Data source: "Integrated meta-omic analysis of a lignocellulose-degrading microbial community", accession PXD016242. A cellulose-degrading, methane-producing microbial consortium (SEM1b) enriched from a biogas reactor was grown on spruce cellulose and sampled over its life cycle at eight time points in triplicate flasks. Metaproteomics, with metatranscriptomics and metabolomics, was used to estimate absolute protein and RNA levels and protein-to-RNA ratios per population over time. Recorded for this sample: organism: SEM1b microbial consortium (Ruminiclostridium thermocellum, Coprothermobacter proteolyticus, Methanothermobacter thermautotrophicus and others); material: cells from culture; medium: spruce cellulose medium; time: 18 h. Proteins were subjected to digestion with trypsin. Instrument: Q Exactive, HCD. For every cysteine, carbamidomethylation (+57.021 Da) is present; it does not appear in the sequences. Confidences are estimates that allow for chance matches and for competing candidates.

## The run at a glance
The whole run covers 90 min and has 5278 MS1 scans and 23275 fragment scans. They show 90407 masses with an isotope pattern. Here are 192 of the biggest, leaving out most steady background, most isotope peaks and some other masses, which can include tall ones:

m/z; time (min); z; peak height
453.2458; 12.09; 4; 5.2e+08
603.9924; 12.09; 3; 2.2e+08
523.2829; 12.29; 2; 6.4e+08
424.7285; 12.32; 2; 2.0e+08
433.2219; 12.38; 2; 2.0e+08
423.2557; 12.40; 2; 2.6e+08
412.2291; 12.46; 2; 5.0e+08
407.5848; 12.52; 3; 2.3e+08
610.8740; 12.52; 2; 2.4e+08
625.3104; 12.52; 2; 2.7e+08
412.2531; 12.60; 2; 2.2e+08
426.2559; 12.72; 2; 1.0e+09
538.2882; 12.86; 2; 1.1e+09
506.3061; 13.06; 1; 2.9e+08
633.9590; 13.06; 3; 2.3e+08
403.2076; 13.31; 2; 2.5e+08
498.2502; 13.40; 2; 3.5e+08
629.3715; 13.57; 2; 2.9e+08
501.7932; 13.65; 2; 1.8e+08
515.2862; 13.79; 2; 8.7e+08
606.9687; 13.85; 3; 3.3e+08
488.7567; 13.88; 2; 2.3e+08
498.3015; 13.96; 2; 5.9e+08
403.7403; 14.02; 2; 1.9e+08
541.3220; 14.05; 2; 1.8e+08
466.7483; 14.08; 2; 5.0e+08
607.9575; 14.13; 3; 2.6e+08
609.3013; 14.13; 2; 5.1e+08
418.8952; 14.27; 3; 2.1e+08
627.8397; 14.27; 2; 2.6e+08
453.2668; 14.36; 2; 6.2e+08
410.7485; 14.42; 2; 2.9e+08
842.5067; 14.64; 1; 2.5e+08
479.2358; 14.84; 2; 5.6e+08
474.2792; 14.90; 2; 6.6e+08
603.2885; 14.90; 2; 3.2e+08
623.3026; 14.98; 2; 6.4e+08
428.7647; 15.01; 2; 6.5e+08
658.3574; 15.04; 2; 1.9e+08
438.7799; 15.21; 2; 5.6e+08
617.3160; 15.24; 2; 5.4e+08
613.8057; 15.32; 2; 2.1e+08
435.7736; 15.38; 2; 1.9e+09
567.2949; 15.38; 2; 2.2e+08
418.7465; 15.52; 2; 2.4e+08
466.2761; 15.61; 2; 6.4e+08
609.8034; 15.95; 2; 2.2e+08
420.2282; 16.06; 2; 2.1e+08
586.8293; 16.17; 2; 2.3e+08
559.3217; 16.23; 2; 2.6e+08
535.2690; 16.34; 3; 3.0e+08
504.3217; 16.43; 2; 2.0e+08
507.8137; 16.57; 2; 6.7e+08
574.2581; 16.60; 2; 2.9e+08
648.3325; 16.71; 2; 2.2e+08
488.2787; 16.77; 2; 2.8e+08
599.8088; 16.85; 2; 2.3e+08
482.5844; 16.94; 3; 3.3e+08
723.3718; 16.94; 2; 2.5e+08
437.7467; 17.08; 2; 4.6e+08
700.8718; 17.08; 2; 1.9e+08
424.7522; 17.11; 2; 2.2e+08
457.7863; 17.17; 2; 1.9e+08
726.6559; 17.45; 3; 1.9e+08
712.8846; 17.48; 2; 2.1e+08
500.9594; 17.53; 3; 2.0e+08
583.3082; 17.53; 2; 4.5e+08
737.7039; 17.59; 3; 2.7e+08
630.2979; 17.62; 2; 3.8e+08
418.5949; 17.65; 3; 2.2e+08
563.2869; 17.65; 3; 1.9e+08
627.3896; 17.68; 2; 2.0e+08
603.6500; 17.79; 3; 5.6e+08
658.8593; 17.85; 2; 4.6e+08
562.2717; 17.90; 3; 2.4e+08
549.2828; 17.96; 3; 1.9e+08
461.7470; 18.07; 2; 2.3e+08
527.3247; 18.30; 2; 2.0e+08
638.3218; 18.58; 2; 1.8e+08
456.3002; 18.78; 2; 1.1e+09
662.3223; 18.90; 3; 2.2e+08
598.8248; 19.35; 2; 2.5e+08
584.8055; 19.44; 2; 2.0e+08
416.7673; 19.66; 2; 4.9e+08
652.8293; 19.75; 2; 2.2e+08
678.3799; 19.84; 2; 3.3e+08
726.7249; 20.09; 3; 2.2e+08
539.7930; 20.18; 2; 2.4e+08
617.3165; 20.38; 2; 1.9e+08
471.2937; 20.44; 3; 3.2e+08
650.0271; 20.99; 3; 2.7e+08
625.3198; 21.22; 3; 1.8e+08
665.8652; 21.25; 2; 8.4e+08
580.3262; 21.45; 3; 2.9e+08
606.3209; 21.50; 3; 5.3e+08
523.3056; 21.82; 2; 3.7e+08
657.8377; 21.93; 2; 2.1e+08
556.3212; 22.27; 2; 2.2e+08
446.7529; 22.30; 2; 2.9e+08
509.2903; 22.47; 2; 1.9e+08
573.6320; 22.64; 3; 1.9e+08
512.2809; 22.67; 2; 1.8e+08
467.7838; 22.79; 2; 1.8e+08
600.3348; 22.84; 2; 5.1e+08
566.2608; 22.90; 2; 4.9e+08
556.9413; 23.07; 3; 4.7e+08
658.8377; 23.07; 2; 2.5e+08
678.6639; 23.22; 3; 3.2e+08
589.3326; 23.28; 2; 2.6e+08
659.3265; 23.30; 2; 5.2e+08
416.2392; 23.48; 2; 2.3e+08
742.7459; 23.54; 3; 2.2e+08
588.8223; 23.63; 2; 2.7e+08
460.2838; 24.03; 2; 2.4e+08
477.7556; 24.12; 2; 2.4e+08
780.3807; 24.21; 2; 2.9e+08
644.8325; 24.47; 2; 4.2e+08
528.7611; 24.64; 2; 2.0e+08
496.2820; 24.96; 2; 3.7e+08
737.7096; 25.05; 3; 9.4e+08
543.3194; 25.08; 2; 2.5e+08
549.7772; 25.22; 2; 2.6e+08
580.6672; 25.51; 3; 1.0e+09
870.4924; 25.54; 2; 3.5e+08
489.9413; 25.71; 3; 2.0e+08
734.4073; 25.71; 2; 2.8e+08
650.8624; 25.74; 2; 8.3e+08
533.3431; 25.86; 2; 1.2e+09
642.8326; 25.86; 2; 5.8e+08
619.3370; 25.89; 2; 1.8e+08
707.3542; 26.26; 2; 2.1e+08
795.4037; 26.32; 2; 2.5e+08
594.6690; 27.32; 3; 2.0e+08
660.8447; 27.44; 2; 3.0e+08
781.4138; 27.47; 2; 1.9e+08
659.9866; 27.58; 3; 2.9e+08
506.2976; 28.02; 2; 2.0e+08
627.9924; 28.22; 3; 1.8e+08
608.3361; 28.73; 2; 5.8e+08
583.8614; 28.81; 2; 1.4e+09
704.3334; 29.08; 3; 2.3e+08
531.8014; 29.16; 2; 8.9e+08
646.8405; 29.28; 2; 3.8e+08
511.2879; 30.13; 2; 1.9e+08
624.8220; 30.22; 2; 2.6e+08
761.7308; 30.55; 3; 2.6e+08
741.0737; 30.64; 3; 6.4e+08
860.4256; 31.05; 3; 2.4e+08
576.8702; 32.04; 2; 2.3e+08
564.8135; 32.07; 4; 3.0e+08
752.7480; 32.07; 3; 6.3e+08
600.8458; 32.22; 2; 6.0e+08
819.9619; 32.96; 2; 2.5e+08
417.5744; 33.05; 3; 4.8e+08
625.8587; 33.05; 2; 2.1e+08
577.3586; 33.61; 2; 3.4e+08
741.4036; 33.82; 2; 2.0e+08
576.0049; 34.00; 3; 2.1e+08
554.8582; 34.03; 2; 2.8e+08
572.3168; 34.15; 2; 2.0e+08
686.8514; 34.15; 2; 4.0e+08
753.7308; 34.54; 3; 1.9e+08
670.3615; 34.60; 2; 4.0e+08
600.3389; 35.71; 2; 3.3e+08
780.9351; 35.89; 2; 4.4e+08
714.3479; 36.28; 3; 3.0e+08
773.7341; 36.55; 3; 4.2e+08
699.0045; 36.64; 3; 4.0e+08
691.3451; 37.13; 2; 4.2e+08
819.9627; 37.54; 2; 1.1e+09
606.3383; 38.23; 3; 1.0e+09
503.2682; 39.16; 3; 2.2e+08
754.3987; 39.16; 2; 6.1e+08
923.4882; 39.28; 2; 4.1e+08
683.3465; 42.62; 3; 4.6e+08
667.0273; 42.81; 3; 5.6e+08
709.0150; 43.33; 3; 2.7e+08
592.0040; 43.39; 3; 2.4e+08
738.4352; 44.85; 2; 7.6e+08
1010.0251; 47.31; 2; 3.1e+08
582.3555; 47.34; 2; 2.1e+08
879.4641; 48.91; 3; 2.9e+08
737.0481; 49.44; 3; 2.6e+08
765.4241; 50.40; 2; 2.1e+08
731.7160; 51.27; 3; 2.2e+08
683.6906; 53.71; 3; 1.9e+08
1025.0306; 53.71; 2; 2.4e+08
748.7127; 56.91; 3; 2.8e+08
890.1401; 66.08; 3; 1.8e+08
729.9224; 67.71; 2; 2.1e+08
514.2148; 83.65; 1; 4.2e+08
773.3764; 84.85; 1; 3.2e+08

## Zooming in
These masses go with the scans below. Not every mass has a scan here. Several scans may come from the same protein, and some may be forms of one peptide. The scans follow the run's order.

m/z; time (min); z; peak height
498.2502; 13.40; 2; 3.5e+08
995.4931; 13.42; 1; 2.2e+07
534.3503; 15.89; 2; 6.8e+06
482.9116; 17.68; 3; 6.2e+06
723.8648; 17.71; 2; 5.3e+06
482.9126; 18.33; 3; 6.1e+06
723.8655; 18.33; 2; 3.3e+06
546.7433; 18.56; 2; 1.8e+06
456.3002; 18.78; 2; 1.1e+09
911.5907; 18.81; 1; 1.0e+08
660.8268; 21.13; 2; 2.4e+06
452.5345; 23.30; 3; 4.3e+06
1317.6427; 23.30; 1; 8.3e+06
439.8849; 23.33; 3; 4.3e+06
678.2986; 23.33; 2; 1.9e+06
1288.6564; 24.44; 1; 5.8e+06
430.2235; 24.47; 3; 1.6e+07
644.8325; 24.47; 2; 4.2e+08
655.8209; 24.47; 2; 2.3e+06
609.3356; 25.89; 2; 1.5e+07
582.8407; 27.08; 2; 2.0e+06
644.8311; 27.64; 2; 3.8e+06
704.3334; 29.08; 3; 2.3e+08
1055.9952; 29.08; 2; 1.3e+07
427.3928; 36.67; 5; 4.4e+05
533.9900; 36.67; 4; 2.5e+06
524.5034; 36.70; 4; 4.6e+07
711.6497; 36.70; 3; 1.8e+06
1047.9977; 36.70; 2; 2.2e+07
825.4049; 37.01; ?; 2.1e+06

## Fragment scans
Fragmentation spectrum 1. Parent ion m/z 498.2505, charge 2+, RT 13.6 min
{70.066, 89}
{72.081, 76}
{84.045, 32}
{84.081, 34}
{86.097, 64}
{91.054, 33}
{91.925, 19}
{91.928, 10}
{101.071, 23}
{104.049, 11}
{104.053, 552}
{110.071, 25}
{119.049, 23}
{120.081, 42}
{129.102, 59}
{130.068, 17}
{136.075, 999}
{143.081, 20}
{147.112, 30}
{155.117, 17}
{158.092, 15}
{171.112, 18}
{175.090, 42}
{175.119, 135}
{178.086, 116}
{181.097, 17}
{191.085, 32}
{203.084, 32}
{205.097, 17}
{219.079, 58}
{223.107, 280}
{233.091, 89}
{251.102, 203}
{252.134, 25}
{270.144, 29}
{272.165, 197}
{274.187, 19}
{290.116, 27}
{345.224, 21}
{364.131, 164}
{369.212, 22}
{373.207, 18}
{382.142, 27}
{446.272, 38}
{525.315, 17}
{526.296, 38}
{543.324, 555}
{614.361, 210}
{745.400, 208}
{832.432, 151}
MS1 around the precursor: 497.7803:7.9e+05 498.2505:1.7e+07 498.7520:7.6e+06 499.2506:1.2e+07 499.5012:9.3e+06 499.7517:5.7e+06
Proposed peptide: YSMAPTAVR
Estimated confidence: very high
Fragment annotation: 175.119 is y1 | 274.187 is y2 | 345.224 is y3 | 446.272 is y4 | 543.324 is y5 | 272.165 is y5^2 | 614.361 is y6 | 745.400 is y7 | 373.207 is y7^2 | 832.432 is y8 | 251.102 is b2 | 382.142 is b3 | 158.092 is y1-NH3 | 525.315 is y5-H2O | 526.296 is y5-NH3 | 233.091 is b2-H2O | 364.131 is b3-H2O | 223.107 is a2 | 171.112 is internal-AV | 175.090 is internal-MA-CO | 191.085 is internal-SM-CO | 203.084 is internal-MA | 219.079 is internal-SM | 252.134 is internal-APT-H2O | 270.144 is internal-APT | 290.116 is internal-SMA | 369.212 is internal-PTAV | 70.066 is immonium P | 72.081 is immonium V | 104.053 is immonium M | 136.075 is immonium Y

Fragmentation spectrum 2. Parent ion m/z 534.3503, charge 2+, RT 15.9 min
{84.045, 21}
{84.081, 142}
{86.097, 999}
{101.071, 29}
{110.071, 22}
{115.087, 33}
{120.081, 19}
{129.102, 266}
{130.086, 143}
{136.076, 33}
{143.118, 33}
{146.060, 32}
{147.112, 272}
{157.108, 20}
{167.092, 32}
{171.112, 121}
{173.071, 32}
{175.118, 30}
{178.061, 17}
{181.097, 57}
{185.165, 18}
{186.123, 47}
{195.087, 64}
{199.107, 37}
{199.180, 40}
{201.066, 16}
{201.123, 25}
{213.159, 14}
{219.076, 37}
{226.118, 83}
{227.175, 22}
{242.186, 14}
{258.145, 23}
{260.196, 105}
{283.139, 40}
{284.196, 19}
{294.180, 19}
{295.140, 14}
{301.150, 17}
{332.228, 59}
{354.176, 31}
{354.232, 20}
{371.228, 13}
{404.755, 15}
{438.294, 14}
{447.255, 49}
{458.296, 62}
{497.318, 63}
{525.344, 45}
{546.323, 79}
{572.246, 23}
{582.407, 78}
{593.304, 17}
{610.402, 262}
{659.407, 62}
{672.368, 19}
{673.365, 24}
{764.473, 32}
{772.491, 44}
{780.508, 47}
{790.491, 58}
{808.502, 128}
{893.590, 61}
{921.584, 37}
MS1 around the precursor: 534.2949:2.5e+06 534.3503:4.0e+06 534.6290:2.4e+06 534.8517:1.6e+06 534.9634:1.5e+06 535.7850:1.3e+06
Proposed peptide: RIVGALPTIK
Estimated confidence: very high
Fragment annotation: 147.112 is y1 | 260.196 is y2 | 458.296 is y4 | 497.318 is b5 | 610.402 is b6 | 354.232 is b7^2 | 808.502 is b8 | 404.755 is b8^2 | 921.584 is b9 | 129.102 is y1-H2O | 130.086 is y1-NH3 | 242.186 is y2-H2O | 790.491 is b8-H2O | 582.407 is a6 | 780.508 is a8 | 893.590 is a9 | 525.344 is parent-H2O^2 | 171.112 is internal-PT-CO | 181.097 is internal-PT-H2O | 185.165 is internal-IV-CO | 199.107 is internal-PT | 213.159 is internal-IV | 84.081 is immonium K-NH3 | 86.097 is immonium L/I

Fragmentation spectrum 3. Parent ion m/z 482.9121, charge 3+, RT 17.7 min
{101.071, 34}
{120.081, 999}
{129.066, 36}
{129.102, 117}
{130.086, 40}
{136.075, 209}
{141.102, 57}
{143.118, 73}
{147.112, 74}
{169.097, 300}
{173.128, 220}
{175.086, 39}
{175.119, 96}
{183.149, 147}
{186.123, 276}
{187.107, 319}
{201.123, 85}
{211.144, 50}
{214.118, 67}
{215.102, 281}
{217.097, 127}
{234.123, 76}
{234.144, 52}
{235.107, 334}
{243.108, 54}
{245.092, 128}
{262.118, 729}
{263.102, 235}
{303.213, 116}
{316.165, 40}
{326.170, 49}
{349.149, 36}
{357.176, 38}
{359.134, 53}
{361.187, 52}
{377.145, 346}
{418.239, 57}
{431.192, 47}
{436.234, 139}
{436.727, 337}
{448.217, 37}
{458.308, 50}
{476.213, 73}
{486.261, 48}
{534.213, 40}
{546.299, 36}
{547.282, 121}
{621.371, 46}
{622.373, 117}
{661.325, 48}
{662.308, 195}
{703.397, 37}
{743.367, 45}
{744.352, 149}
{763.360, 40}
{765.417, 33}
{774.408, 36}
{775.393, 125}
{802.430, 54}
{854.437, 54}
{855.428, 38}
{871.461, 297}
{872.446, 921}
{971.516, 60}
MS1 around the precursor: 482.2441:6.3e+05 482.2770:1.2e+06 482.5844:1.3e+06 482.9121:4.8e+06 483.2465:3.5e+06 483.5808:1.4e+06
Proposed peptide: VDFNVPLDEN(deam)RK
Estimated confidence: very high
Fragment annotation: 147.112 is y1 | 303.213 is y2 | 418.239 is y3 | 547.282 is y4 | 662.308 is y5 | 775.393 is y6 | 872.446 is y7 | 436.727 is y7^2 | 971.516 is y8 | 486.261 is y8^2 | 215.102 is b2 | 476.213 is b4 | 129.102 is y1-H2O | 130.086 is y1-NH3 | 854.437 is y7-H2O | 187.107 is a2 | 448.217 is a4 | 183.149 is internal-PL-CO | 186.123 is internal-NV-CO | 211.144 is internal-PL | 214.118 is internal-NV | 234.123 is internal-FN-CO | 235.107 is internal-DF-CO | 262.118 is internal-FN | 263.102 is internal-DF | 326.170 is internal-PLD | 361.187 is internal-FNV | 377.145 is internal-DFN | 120.081 is immonium F

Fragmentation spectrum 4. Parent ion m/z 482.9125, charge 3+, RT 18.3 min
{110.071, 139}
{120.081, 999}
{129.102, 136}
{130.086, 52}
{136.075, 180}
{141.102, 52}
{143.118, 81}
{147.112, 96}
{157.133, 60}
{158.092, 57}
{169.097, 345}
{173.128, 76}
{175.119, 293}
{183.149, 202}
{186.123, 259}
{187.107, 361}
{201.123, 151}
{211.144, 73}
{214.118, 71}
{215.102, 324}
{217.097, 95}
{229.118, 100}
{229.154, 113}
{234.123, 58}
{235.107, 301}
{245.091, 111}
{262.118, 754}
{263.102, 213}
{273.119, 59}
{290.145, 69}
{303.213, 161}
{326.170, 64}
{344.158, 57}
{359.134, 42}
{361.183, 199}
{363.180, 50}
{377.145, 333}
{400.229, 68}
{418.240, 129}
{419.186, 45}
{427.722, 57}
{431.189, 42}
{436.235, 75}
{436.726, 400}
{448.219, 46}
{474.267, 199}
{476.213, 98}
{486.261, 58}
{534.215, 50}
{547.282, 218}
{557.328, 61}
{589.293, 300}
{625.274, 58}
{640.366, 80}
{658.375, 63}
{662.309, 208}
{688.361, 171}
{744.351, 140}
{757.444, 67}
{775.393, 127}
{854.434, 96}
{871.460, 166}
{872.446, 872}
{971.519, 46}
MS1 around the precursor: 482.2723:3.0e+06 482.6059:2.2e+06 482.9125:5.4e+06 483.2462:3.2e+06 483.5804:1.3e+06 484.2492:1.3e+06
Same precursor as scan 3. Recurring here: that scan's y3, y4, y5, y6, y7, y7^2, y8 and y8^2.
Proposed peptide: VDFNVPLDEN(deam)RK
Estimated confidence: very high
Fragment annotation: 147.112 is y1 | 303.213 is y2 | 418.240 is y3 | 547.282 is y4 | 662.309 is y5 | 775.393 is y6 | 872.446 is y7 | 436.726 is y7^2 | 971.519 is y8 | 486.261 is y8^2 | 215.102 is b2 | 476.213 is b4 | 129.102 is y1-H2O | 130.086 is y1-NH3 | 400.229 is y3-H2O | 854.434 is y7-H2O | 427.722 is y7-H2O^2 | 344.158 is b3-H2O | 187.107 is a2 | 448.219 is a4 | 183.149 is internal-PL-CO | 186.123 is internal-NV-CO | 201.123 is internal-LD-CO | 211.144 is internal-PL | 214.118 is internal-NV | 229.118 is internal-LD | 234.123 is internal-FN-CO | 235.107 is internal-DF-CO | 262.118 is internal-FN | 263.102 is internal-DF | 326.170 is internal-PLD | 361.183 is internal-FNV | 377.145 is internal-DFN | 120.081 is immonium F

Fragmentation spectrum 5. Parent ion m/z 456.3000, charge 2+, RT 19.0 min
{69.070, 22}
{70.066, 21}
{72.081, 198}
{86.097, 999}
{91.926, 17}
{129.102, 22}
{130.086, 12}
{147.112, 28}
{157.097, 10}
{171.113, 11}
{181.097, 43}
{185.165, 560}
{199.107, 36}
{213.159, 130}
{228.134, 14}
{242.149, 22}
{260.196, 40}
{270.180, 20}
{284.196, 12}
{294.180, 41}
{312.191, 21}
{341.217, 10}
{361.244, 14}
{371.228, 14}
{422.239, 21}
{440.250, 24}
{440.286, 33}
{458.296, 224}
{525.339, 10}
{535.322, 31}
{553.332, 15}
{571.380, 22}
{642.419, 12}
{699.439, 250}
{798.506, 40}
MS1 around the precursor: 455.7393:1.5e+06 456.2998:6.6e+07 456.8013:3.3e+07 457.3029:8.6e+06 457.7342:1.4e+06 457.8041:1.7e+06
Relative to scan 2, this peptide measures about 156.10 Da lighter. Shared peaks include that scan's y1, y2 and y4. Moved by the same mass: that scan's b5 to 341.217 (b4 here).
Proposed peptide: IVGALPTIK
Estimated confidence: very high
Fragment annotation: 147.112 is y1 | 260.196 is y2 | 361.244 is y3 | 458.296 is y4 | 571.380 is y5 | 642.419 is y6 | 699.439 is y7 | 798.506 is y8 | 213.159 is b2 | 270.180 is b3 | 341.217 is b4 | 129.102 is y1-H2O | 130.086 is y1-NH3 | 440.286 is y4-H2O | 185.165 is a2 | 157.097 is internal-VG | 171.113 is internal-PT-CO | 181.097 is internal-PT-H2O | 199.107 is internal-PT | 228.134 is internal-VGA | 242.149 is internal-GAL | 294.180 is internal-LPT-H2O | 312.191 is internal-LPT | 70.066 is immonium P | 72.081 is immonium V | 86.097 is immonium L/I

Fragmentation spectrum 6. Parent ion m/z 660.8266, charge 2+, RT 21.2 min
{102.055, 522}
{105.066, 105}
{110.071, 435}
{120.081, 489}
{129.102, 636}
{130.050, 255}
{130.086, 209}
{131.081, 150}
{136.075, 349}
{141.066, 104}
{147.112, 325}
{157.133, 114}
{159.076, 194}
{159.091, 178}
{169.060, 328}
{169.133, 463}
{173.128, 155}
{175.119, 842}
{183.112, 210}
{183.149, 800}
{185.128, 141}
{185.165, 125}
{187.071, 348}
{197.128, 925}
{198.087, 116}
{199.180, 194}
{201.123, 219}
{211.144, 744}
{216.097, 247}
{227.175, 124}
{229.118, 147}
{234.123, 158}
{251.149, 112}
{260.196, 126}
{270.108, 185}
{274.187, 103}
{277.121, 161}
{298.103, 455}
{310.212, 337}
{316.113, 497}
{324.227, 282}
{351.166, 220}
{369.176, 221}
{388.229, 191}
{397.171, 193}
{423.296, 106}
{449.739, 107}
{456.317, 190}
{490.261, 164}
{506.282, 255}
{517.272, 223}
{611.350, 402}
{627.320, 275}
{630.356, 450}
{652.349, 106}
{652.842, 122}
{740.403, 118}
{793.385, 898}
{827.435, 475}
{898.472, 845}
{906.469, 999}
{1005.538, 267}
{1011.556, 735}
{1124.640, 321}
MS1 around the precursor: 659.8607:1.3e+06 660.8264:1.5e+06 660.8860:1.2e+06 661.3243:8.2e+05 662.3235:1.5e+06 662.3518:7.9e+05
Proposed peptide: EGEVLM(diox)LENVR
Estimated confidence: high
Fragment annotation: 175.119 is y1 | 274.187 is y2 | 388.229 is y3 | 517.272 is y4 | 630.356 is y5 | 793.385 is y6 | 906.469 is y7 | 1005.538 is y8 | 187.071 is b2 | 316.113 is b3 | 169.060 is b2-H2O | 298.103 is b3-H2O | 397.171 is b4-H2O | 102.055 is a1 | 159.076 is a2

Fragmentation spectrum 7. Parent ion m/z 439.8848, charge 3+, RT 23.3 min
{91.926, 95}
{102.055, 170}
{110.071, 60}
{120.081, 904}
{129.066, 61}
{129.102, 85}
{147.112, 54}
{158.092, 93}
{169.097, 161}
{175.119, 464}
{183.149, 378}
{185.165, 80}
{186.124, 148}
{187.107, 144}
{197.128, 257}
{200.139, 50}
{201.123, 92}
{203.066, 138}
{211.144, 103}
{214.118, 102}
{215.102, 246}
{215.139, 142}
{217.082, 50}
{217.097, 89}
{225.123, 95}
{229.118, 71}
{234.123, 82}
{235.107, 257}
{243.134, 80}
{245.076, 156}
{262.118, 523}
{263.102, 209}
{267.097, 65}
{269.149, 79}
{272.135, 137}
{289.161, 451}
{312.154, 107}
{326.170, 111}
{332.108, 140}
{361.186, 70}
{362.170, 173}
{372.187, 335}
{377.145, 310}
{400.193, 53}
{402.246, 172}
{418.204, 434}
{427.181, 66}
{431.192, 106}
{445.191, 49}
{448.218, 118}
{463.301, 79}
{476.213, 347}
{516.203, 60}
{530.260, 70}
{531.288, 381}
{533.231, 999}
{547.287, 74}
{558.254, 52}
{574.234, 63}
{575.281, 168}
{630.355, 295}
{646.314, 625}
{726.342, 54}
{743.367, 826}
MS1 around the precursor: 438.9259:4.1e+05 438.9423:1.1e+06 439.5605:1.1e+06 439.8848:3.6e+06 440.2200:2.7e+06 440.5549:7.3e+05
Relative to scan 3, this peptide measures about 129.08 Da lighter. The peaks in common include that scan's b2 and b4. Shifted by that mass: scan 3's y3 to 289.161 (y2 here), y4 to 418.204 (y3 here), y5 to 533.231 (y4 here), y6 to 646.314 (y5 here), y7 to 743.367 (y6 here).
Proposed peptide: VDFNVPLDENR
Estimated confidence: very high
Fragment annotation: 175.119 is y1 | 289.161 is y2 | 418.204 is y3 | 533.231 is y4 | 646.314 is y5 | 743.367 is y6 | 372.187 is y6^2 | 215.102 is b2 | 362.170 is b3 | 476.213 is b4 | 575.281 is b5 | 158.092 is y1-NH3 | 272.135 is y2-NH3 | 400.193 is y3-H2O | 516.203 is y4-NH3 | 726.342 is y6-NH3 | 558.254 is b5-NH3 | 187.107 is a2 | 448.218 is a4 | 547.287 is a5 | 183.149 is internal-PL-CO | 186.124 is internal-NV-CO | 197.128 is internal-VP | 201.123 is internal-LD-CO | 211.144 is internal-PL | 214.118 is internal-NV | 217.082 is internal-DE-CO | 229.118 is internal-LD | 234.123 is internal-FN-CO | 235.107 is internal-DF-CO | 245.076 is internal-DE | 262.118 is internal-FN | 263.102 is internal-DF | 326.170 is internal-PLD | 361.186 is internal-FNV | 377.145 is internal-DFN | 102.055 is immonium E | 120.081 is immonium F
Probable co-eluting peptide: EISDEIVENIR, charge 3, m/z 439.56; its peaks: 243.134 is b2 | 402.246 is y3 | 445.191 is b4 | 531.288 is y4 | 574.234 is b5 | 630.355 is y5

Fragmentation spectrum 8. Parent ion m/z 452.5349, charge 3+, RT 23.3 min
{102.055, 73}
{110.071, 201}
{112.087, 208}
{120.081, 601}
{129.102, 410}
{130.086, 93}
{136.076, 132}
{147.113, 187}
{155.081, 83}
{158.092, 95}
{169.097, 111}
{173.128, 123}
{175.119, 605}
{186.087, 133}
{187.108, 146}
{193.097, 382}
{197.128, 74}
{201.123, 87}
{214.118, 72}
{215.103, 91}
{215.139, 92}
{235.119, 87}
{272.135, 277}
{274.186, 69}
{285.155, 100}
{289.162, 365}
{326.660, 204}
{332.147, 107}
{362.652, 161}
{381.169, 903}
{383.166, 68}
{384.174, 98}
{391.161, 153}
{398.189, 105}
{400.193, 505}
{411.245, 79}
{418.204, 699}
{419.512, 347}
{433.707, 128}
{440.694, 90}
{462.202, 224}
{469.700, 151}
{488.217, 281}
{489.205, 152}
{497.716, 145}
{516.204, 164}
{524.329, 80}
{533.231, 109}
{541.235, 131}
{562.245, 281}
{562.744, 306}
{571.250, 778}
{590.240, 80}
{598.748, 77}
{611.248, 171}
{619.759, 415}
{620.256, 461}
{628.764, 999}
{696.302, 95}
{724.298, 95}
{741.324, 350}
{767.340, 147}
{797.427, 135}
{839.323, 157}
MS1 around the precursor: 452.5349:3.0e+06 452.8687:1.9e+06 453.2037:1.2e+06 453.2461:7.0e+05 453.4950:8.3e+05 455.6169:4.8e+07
Against scan 7, the neutral mass is about 37.95 Da heavier. Recurring here: that scan's b2, y1, y2 and y3. Moved by the same mass, divided by the ion's charge: scan 7's y6^2 to 391.161.
Proposed peptide: VDFNVPLDENR, carrying a calcium ion in place of two protons (+37.947 Da) at an undetermined site
Estimated confidence: high
Fragment annotation: 175.119 is y1 | 289.162 is y2 | 418.204 is y3 | 391.161 is y6^2 | 440.694 is y7^2 | 497.716 is y8^2 | 332.147 is y8^3 | 571.250 is y9^2 | 381.169 is y9^3 | 628.764 is y10^2 | 419.512 is y10^3 | 215.103 is b2 | 158.092 is y1-NH3 | 272.135 is y2-NH3 | 400.193 is y3-H2O | 489.205 is y8-NH3^2 | 562.245 is y9-H2O^2 | 619.759 is y10-H2O^2 | 620.256 is y10-NH3^2 | 187.108 is a2 | 197.128 is internal-VP | 214.118 is internal-NV | 102.055 is immonium E | 112.087 is immonium R-NH3 | 120.081 is immonium F | 562.744 is y9-H2O^2 13C

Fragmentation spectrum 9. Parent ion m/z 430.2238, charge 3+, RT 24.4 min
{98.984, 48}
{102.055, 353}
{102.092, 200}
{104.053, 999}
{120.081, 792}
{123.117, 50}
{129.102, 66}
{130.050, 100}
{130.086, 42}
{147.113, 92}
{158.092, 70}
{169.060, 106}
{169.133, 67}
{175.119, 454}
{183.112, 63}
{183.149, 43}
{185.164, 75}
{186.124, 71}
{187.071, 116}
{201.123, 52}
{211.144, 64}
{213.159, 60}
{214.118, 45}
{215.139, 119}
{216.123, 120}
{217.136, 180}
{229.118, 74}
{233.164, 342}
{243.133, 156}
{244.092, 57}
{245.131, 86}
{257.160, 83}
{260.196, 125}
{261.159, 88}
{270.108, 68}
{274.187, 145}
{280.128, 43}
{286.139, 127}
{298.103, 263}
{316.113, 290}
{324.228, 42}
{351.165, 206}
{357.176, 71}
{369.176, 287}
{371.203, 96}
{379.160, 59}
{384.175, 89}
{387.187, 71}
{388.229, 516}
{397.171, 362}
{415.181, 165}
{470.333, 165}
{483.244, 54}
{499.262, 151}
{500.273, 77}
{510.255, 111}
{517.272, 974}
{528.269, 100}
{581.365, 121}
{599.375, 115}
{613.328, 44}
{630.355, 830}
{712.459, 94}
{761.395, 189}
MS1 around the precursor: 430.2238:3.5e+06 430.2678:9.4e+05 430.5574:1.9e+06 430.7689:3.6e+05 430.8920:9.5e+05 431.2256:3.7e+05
Compared with scan 6, the neutral mass is about 31.99 Da lighter. Shared peaks include scan 6's b2, b3, y1, y2, y3, y4 and y5. Moved by the same mass: that scan's y6 to 761.395.
Proposed peptide: EGEVLMLENVR
Estimated confidence: very high
Fragment annotation: 175.119 is y1 | 274.187 is y2 | 388.229 is y3 | 517.272 is y4 | 630.355 is y5 | 761.395 is y6 | 187.071 is b2 | 316.113 is b3 | 415.181 is b4 | 528.269 is b5 | 158.092 is y1-NH3 | 257.160 is y2-NH3 | 371.203 is y3-NH3 | 499.262 is y4-H2O | 613.328 is y5-NH3 | 169.060 is b2-H2O | 298.103 is b3-H2O | 397.171 is b4-H2O | 510.255 is b5-H2O | 102.055 is a1 | 387.187 is a4 | 500.273 is a5 | 185.164 is internal-VL-CO | 186.124 is internal-NV-CO | 201.123 is internal-EV-CO | 213.159 is internal-VL | 214.118 is internal-NV | 215.139 is internal-LE-CO | 217.136 is internal-LM-CO | 229.118 is internal-EV | 243.133 is internal-LE | 244.092 is internal-EN | 245.131 is internal-LM | 286.139 is internal-GEV | 357.176 is internal-LEN | 104.053 is immonium M

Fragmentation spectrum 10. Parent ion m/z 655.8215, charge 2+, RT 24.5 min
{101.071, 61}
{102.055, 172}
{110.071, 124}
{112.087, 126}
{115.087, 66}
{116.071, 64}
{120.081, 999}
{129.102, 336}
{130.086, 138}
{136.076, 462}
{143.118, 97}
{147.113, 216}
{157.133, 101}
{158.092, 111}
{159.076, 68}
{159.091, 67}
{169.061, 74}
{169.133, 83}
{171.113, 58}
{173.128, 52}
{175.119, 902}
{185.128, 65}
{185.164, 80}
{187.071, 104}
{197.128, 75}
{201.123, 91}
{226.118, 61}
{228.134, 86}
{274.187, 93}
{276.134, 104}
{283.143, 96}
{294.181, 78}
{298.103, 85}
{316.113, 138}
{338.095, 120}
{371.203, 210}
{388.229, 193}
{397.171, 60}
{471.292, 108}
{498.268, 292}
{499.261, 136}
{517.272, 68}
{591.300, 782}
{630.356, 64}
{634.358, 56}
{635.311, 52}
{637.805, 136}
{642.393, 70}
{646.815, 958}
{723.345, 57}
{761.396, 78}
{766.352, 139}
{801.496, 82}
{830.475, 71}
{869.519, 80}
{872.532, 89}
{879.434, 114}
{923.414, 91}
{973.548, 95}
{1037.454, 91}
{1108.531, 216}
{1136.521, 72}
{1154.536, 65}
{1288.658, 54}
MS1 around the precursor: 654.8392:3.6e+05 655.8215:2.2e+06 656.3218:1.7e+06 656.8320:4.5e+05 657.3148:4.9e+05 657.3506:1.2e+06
Compared with scan 9, this peptide measures about 21.98 Da heavier. Recurring here: scan 9's b2, y1, y2, y3, y4, y5 and y6. Moved by the same mass: that scan's b3 to 338.095.
Proposed peptide: EGEVLMLENVR, carrying a sodium ion in place of a proton (+21.982 Da) at an undetermined site
Estimated confidence: high
Fragment annotation: 175.119 is y1 | 274.187 is y2 | 388.229 is y3 | 517.272 is y4 | 630.356 is y5 | 761.396 is y6 | 973.548 is y8 | 591.300 is y10^2 | 187.071 is b2 | 338.095 is b3 | 923.414 is b8 | 1037.454 is b9 | 1136.521 is b10 | 158.092 is y1-NH3 | 371.203 is y3-NH3 | 499.261 is y4-H2O | 169.061 is b2-H2O | 102.055 is a1 | 159.076 is a2 | 1108.531 is a10 | 646.815 is parent-H2O^2 | 112.087 is immonium R-NH3

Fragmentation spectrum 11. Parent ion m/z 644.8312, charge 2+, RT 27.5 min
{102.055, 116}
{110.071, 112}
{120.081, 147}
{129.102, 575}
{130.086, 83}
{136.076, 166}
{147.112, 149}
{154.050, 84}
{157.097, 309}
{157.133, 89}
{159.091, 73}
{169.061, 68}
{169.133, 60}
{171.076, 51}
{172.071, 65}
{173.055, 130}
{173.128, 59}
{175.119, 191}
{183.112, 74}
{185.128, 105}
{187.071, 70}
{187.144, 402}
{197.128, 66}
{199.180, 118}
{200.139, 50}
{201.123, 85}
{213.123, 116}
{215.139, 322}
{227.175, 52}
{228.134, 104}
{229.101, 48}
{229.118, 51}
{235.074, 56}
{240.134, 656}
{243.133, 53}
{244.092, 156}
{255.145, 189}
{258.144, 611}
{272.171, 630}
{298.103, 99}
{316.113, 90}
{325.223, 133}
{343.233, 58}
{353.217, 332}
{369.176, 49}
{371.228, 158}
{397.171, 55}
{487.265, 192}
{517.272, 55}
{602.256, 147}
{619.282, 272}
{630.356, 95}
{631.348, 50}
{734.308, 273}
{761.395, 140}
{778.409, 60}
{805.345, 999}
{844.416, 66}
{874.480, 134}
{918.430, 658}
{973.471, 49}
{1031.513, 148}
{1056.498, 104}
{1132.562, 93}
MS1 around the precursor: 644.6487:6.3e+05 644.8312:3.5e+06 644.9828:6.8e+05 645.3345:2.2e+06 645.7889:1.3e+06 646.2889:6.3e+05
Same neutral mass as scan 9, in a different charge state, but 3 min later. The peaks in common include that scan's b2, b3, y1, y4, y5 and y6.
Proposed peptide: EGEVLMLENVR
Estimated confidence: high
Fragment annotation: 175.119 is y1 | 517.272 is y4 | 630.356 is y5 | 761.395 is y6 | 874.480 is y7 | 187.071 is b2 | 316.113 is b3 | 169.061 is b2-H2O | 298.103 is b3-H2O | 397.171 is b4-H2O | 102.055 is a1

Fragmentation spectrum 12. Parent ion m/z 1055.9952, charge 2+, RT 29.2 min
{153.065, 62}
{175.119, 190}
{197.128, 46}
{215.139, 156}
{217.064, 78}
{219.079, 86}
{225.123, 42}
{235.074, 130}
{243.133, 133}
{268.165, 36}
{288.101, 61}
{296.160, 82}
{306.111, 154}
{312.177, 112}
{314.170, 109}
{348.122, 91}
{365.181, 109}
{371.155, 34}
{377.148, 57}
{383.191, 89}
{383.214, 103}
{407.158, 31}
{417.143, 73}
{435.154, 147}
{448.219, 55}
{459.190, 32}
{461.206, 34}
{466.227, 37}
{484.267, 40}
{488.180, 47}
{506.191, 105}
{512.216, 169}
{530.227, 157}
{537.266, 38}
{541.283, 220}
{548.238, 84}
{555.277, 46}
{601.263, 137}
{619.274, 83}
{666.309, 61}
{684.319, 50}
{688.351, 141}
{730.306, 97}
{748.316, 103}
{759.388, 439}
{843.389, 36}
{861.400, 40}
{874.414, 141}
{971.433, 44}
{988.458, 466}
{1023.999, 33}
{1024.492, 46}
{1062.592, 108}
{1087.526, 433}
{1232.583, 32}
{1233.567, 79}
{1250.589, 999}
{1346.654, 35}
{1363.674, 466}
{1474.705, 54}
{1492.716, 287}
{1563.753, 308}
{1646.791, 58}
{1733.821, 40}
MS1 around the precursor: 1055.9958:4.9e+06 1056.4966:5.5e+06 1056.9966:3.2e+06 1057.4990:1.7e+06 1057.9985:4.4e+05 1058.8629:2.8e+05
Proposed peptide: ELASM(ox)AEIYVNDAFGTAHR
Estimated confidence: very high
Fragment annotation: 175.119 is y1 | 312.177 is y2 | 383.214 is y3 | 484.267 is y4 | 541.283 is y5 | 688.351 is y6 | 759.388 is y7 | 874.414 is y8 | 988.458 is y9 | 1087.526 is y10 | 1250.589 is y11 | 1363.674 is y12 | 1492.716 is y13 | 1563.753 is y14 | 243.133 is b2 | 314.170 is b3 | 548.238 is b5 | 619.274 is b6 | 748.316 is b7 | 861.400 is b8 | 971.433 is y9-NH3 | 1232.583 is y11-H2O | 1233.567 is y11-NH3 | 1346.654 is y12-NH3 | 1474.705 is y13-H2O | 1646.791 is y15-CH4SO | 1733.821 is y16-CH4SO | 225.123 is b2-H2O | 296.160 is b3-H2O | 383.191 is b4-H2O | 530.227 is b5-H2O | 555.277 is b6-CH4SO | 601.263 is b6-H2O | 684.319 is b7-CH4SO | 730.306 is b7-H2O | 843.389 is b8-H2O | 215.139 is a2 | 1023.999 is parent-CH4SO^2 | 217.064 is internal-SM(ox)-H2O | 219.079 is internal-M(ox)A | 235.074 is internal-SM(ox) | 288.101 is internal-ASM(ox)-H2O | 306.111 is internal-ASM(ox) | 348.122 is internal-M(ox)AE | 377.148 is internal-ASM(ox)A | 435.154 is internal-SM(ox)AE | 461.206 is internal-M(ox)AEI | 1024.492 is parent-CH4SO^2 13C

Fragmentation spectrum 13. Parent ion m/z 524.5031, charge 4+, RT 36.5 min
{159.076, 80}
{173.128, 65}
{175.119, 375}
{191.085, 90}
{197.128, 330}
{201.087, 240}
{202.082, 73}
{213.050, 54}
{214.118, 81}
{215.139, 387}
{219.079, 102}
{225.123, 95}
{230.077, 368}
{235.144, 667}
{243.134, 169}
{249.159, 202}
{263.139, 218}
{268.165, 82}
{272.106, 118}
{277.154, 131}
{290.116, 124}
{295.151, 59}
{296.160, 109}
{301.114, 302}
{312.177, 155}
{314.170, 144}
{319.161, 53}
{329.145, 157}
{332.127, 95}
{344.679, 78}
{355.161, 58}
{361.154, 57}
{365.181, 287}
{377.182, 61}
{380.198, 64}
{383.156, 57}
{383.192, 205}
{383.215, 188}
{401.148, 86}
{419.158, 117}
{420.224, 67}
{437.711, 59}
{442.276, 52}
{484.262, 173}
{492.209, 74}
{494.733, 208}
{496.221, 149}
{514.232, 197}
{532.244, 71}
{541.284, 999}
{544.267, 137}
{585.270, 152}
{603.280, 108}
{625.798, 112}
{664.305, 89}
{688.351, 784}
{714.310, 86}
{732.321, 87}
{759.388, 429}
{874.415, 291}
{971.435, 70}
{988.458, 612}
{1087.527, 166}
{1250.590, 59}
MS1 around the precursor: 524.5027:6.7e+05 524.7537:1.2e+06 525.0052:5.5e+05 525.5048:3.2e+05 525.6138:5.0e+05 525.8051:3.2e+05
Relative to scan 12, this peptide measures about 15.99 Da lighter. The peaks in common include scan 12's y4, y5, y6, y7, y8, y9, y10 and y11. Moved by the same mass: scan 12's b5 to 532.244, b6 to 603.280, b7 to 732.321.
Proposed peptide: ELASMAEIYVNDAFGTAHR
Estimated confidence: very high
Fragment annotation: 175.119 is y1 | 312.177 is y2 | 383.215 is y3 | 484.262 is y4 | 541.284 is y5 | 688.351 is y6 | 344.679 is y6^2 | 759.388 is y7 | 380.198 is y7^2 | 874.415 is y8 | 437.711 is y8^2 | 988.458 is y9 | 494.733 is y9^2 | 1087.527 is y10 | 544.267 is y10^2 | 1250.590 is y11 | 625.798 is y11^2 | 243.134 is b2 | 314.170 is b3 | 532.244 is b5 | 603.280 is b6 | 732.321 is b7 | 295.151 is y2-NH3 | 971.435 is y9-NH3 | 225.123 is b2-H2O | 296.160 is b3-H2O | 383.192 is b4-H2O | 514.232 is b5-H2O | 585.270 is b6-H2O | 714.310 is b7-H2O | 215.139 is a2 | 159.076 is internal-AS | 191.085 is internal-SM-CO | 201.087 is internal-AE | 202.082 is internal-ND-CO | 214.118 is internal-VN | 219.079 is internal-SM | 230.077 is internal-ND | 235.144 is internal-YV-CO | 249.159 is internal-IY-CO | 263.139 is internal-YV | 272.106 is internal-ASM-H2O | 277.154 is internal-IY | 290.116 is internal-ASM | 301.114 is internal-NDA | 329.145 is internal-VND | 332.127 is internal-MAE | 361.154 is internal-ASMA | 377.182 is internal-YVN | 419.158 is internal-SMAE | 492.209 is internal-YVND

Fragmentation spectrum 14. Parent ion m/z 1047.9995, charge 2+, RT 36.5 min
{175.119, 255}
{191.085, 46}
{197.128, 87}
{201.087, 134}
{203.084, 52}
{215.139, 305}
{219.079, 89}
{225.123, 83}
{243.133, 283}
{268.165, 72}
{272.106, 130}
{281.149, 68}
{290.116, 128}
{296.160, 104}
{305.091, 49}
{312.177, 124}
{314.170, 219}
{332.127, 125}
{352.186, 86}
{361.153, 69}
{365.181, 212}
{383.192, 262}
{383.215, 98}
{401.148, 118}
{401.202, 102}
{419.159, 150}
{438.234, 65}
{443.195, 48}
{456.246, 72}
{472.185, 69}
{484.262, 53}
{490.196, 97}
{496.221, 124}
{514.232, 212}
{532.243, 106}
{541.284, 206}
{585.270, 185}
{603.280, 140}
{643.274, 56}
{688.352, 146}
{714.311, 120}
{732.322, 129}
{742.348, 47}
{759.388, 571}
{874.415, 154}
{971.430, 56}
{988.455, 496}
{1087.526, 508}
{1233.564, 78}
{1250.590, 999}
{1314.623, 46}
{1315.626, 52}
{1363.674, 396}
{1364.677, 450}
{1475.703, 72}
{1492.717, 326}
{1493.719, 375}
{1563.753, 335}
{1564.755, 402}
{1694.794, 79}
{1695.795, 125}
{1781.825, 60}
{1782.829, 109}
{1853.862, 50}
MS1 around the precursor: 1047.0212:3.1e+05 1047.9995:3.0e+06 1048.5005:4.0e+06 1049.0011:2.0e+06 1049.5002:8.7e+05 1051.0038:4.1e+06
Same neutral mass as scan 13, in a different charge state and at about the same time. The peaks in common include that scan's y4, y5, y6, y7, y8, y9, y10 and y11.
Proposed peptide: ELASMAEIYVNDAFGTAHR
Estimated confidence: very high
Fragment annotation: 175.119 is y1 | 312.177 is y2 | 383.215 is y3 | 484.262 is y4 | 541.284 is y5 | 688.352 is y6 | 759.388 is y7 | 874.415 is y8 | 988.455 is y9 | 1087.526 is y10 | 1250.590 is y11 | 1363.674 is y12 | 1492.717 is y13 | 1563.753 is y14 | 1694.794 is y15 | 1781.825 is y16 | 243.133 is b2 | 314.170 is b3 | 401.202 is b4 | 532.243 is b5 | 603.280 is b6 | 732.322 is b7 | 971.430 is y9-NH3 | 1233.564 is y11-NH3 | 225.123 is b2-H2O | 296.160 is b3-H2O | 383.192 is b4-H2O | 514.232 is b5-H2O | 585.270 is b6-H2O | 714.311 is b7-H2O | 215.139 is a2 | 191.085 is internal-SM-CO | 201.087 is internal-AE | 203.084 is internal-MA | 219.079 is internal-SM | 272.106 is internal-ASM-H2O | 290.116 is internal-ASM | 332.127 is internal-MAE | 361.153 is internal-ASMA | 419.159 is internal-SMAE | 1364.677 is y12 13C | 1493.719 is y13 13C | 1564.755 is y14 13C | 1695.795 is y15 13C | 1782.829 is y16 13C

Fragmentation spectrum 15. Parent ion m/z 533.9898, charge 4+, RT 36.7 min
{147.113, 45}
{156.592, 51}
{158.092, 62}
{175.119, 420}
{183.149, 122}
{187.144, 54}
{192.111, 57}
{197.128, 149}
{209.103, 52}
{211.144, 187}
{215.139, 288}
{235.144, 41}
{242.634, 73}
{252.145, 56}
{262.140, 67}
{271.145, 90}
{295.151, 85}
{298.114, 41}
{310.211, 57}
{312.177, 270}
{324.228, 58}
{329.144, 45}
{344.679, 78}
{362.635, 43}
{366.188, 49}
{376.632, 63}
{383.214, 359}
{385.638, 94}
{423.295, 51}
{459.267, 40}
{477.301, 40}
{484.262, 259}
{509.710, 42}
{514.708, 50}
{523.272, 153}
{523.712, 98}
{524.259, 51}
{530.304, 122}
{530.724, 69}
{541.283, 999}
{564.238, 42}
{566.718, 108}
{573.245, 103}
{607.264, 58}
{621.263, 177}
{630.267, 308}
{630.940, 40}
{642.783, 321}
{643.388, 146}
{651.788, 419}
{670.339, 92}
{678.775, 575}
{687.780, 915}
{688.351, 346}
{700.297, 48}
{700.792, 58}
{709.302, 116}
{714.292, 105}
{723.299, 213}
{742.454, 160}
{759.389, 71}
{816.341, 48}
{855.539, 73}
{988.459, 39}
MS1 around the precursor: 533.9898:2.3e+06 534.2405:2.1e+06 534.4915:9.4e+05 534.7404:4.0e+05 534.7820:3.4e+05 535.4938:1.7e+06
Compared with scan 14, the neutral mass is about 37.95 Da heavier. The peaks in common include that scan's y1, y2, y3, y4, y5, y6, y7 and y9.
Proposed peptide: ELASMAEIYVNDAFGTAHR, carrying a calcium ion in place of two protons (+37.947 Da) at an undetermined site
Estimated confidence: high
Fragment annotation: 175.119 is y1 | 312.177 is y2 | 156.592 is y2^2 | 383.214 is y3 | 192.111 is y3^2 | 484.262 is y4 | 242.634 is y4^2 | 541.283 is y5 | 271.145 is y5^2 | 688.351 is y6 | 344.679 is y6^2 | 759.389 is y7 | 988.459 is y9 | 607.264 is y16^3 | 630.940 is y17^3 | 158.092 is y1-NH3 | 295.151 is y2-NH3 | 366.188 is y3-NH3 | 523.272 is y5-H2O | 524.259 is y5-NH3 | 262.140 is y5-H2O^2 | 670.339 is y6-H2O | 215.139 is a2 | 209.103 is internal-AH | 329.144 is internal-VND

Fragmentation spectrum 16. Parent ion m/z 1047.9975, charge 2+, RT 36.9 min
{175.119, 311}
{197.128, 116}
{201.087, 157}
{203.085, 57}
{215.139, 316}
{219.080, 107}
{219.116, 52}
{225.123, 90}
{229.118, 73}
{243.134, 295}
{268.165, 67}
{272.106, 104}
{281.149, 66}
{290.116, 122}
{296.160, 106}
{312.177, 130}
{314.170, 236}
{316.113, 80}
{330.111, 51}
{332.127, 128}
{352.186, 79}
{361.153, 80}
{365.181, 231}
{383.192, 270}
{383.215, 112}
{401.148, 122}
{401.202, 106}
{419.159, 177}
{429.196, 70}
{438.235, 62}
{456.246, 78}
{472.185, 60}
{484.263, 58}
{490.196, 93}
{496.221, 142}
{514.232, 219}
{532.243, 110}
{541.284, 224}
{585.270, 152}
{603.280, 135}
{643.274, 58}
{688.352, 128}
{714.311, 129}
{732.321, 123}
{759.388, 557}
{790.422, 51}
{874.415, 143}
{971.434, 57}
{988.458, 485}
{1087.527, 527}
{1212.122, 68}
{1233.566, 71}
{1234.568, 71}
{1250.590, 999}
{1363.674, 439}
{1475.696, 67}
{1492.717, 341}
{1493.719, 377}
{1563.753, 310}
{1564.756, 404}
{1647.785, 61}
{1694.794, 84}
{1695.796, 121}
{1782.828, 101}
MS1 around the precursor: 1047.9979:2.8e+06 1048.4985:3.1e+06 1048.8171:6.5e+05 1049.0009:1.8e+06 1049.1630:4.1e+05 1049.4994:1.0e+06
Same neutral mass as scan 13, in a different charge state and at about the same time. Shared peaks include that scan's y4, y5, y6, y7, y8, y9, y10 and y11.
Proposed peptide: ELASMAEIYVNDAFGTAHR
Estimated confidence: very high
Fragment annotation: 175.119 is y1 | 312.177 is y2 | 383.215 is y3 | 484.263 is y4 | 541.284 is y5 | 688.352 is y6 | 759.388 is y7 | 874.415 is y8 | 988.458 is y9 | 1087.527 is y10 | 1250.590 is y11 | 1363.674 is y12 | 1492.717 is y13 | 1563.753 is y14 | 1694.794 is y15 | 243.134 is b2 | 314.170 is b3 | 401.202 is b4 | 532.243 is b5 | 603.280 is b6 | 732.321 is b7 | 971.434 is y9-NH3 | 1233.566 is y11-NH3 | 1475.696 is y13-NH3 | 225.123 is b2-H2O | 296.160 is b3-H2O | 383.192 is b4-H2O | 514.232 is b5-H2O | 585.270 is b6-H2O | 714.311 is b7-H2O | 215.139 is a2 | 201.087 is internal-AE | 203.085 is internal-MA | 219.080 is internal-SM | 272.106 is internal-ASM-H2O | 290.116 is internal-ASM | 332.127 is internal-MAE | 361.153 is internal-ASMA | 419.159 is internal-SMAE | 1234.568 is y11-NH3 13C | 1493.719 is y13 13C | 1564.756 is y14 13C | 1695.796 is y15 13C

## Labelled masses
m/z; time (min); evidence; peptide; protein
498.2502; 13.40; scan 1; YSMAPTAVR; pgk
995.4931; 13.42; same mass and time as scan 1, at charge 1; YSMAPTAVR; pgk
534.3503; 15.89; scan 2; RIVGALPTIK; pgk
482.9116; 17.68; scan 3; VDFNVPLDEN(deam)RK; pgk
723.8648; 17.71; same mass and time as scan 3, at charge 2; VDFNVPLDEN(deam)RK; pgk
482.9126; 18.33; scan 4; VDFNVPLDEN(deam)RK; pgk
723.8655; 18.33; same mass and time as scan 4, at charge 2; VDFNVPLDEN(deam)RK; pgk
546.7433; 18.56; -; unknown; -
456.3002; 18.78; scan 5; IVGALPTIK; pgk
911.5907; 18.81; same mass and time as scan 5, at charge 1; IVGALPTIK; pgk
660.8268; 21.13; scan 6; EGEVLM(diox)LENVR; pgk
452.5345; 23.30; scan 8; VDFNVPLDENR with a calcium ion in place of two protons (+37.947 Da); the site is not settled; pgk
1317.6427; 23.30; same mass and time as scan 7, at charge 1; VDFNVPLDENR; pgk
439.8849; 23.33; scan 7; VDFNVPLDENR; pgk
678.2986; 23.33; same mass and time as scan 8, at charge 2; VDFNVPLDENR and a calcium ion in place of two protons (+37.947 Da), position not fixed by the fragments; pgk
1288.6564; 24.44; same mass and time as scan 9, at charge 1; EGEVLMLENVR; pgk
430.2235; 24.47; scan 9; EGEVLMLENVR; pgk
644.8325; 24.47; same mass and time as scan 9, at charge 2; EGEVLMLENVR; pgk
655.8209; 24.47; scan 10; EGEVLMLENVR with a sodium ion in place of a proton (+21.982 Da) (unlocalised); pgk
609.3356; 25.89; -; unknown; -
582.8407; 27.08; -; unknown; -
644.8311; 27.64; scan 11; EGEVLMLENVR; pgk
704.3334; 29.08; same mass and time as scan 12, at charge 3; ELASM(ox)AEIYVNDAFGTAHR; pgk
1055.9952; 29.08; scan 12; ELASM(ox)AEIYVNDAFGTAHR; pgk
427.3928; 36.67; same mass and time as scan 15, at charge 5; ELASMAEIYVNDAFGTAHR and a calcium ion in place of two protons (+37.947 Da), position not fixed by the fragments; pgk
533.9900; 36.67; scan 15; ELASMAEIYVNDAFGTAHR and a calcium ion in place of two protons (+37.947 Da), position not fixed by the fragments; pgk
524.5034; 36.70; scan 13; ELASMAEIYVNDAFGTAHR; pgk
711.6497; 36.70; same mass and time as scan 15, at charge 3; ELASMAEIYVNDAFGTAHR + a calcium ion in place of two protons (+37.947 Da) (site open); pgk
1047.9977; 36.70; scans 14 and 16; ELASMAEIYVNDAFGTAHR; pgk
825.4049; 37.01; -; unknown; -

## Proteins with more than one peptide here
- Scans 1, 2, 3, 4, 5, 6, 7, 8, 9, 10, 11, 12, 13, 14, 15 and 16: 7 peptides of Phosphoglycerate kinase (pgk, A3DBQ0, Acetivibrio thermocellus). These scans cover residues 23-34, 40-49, 75-83, 112-122 and 137-155 of its 397 residues.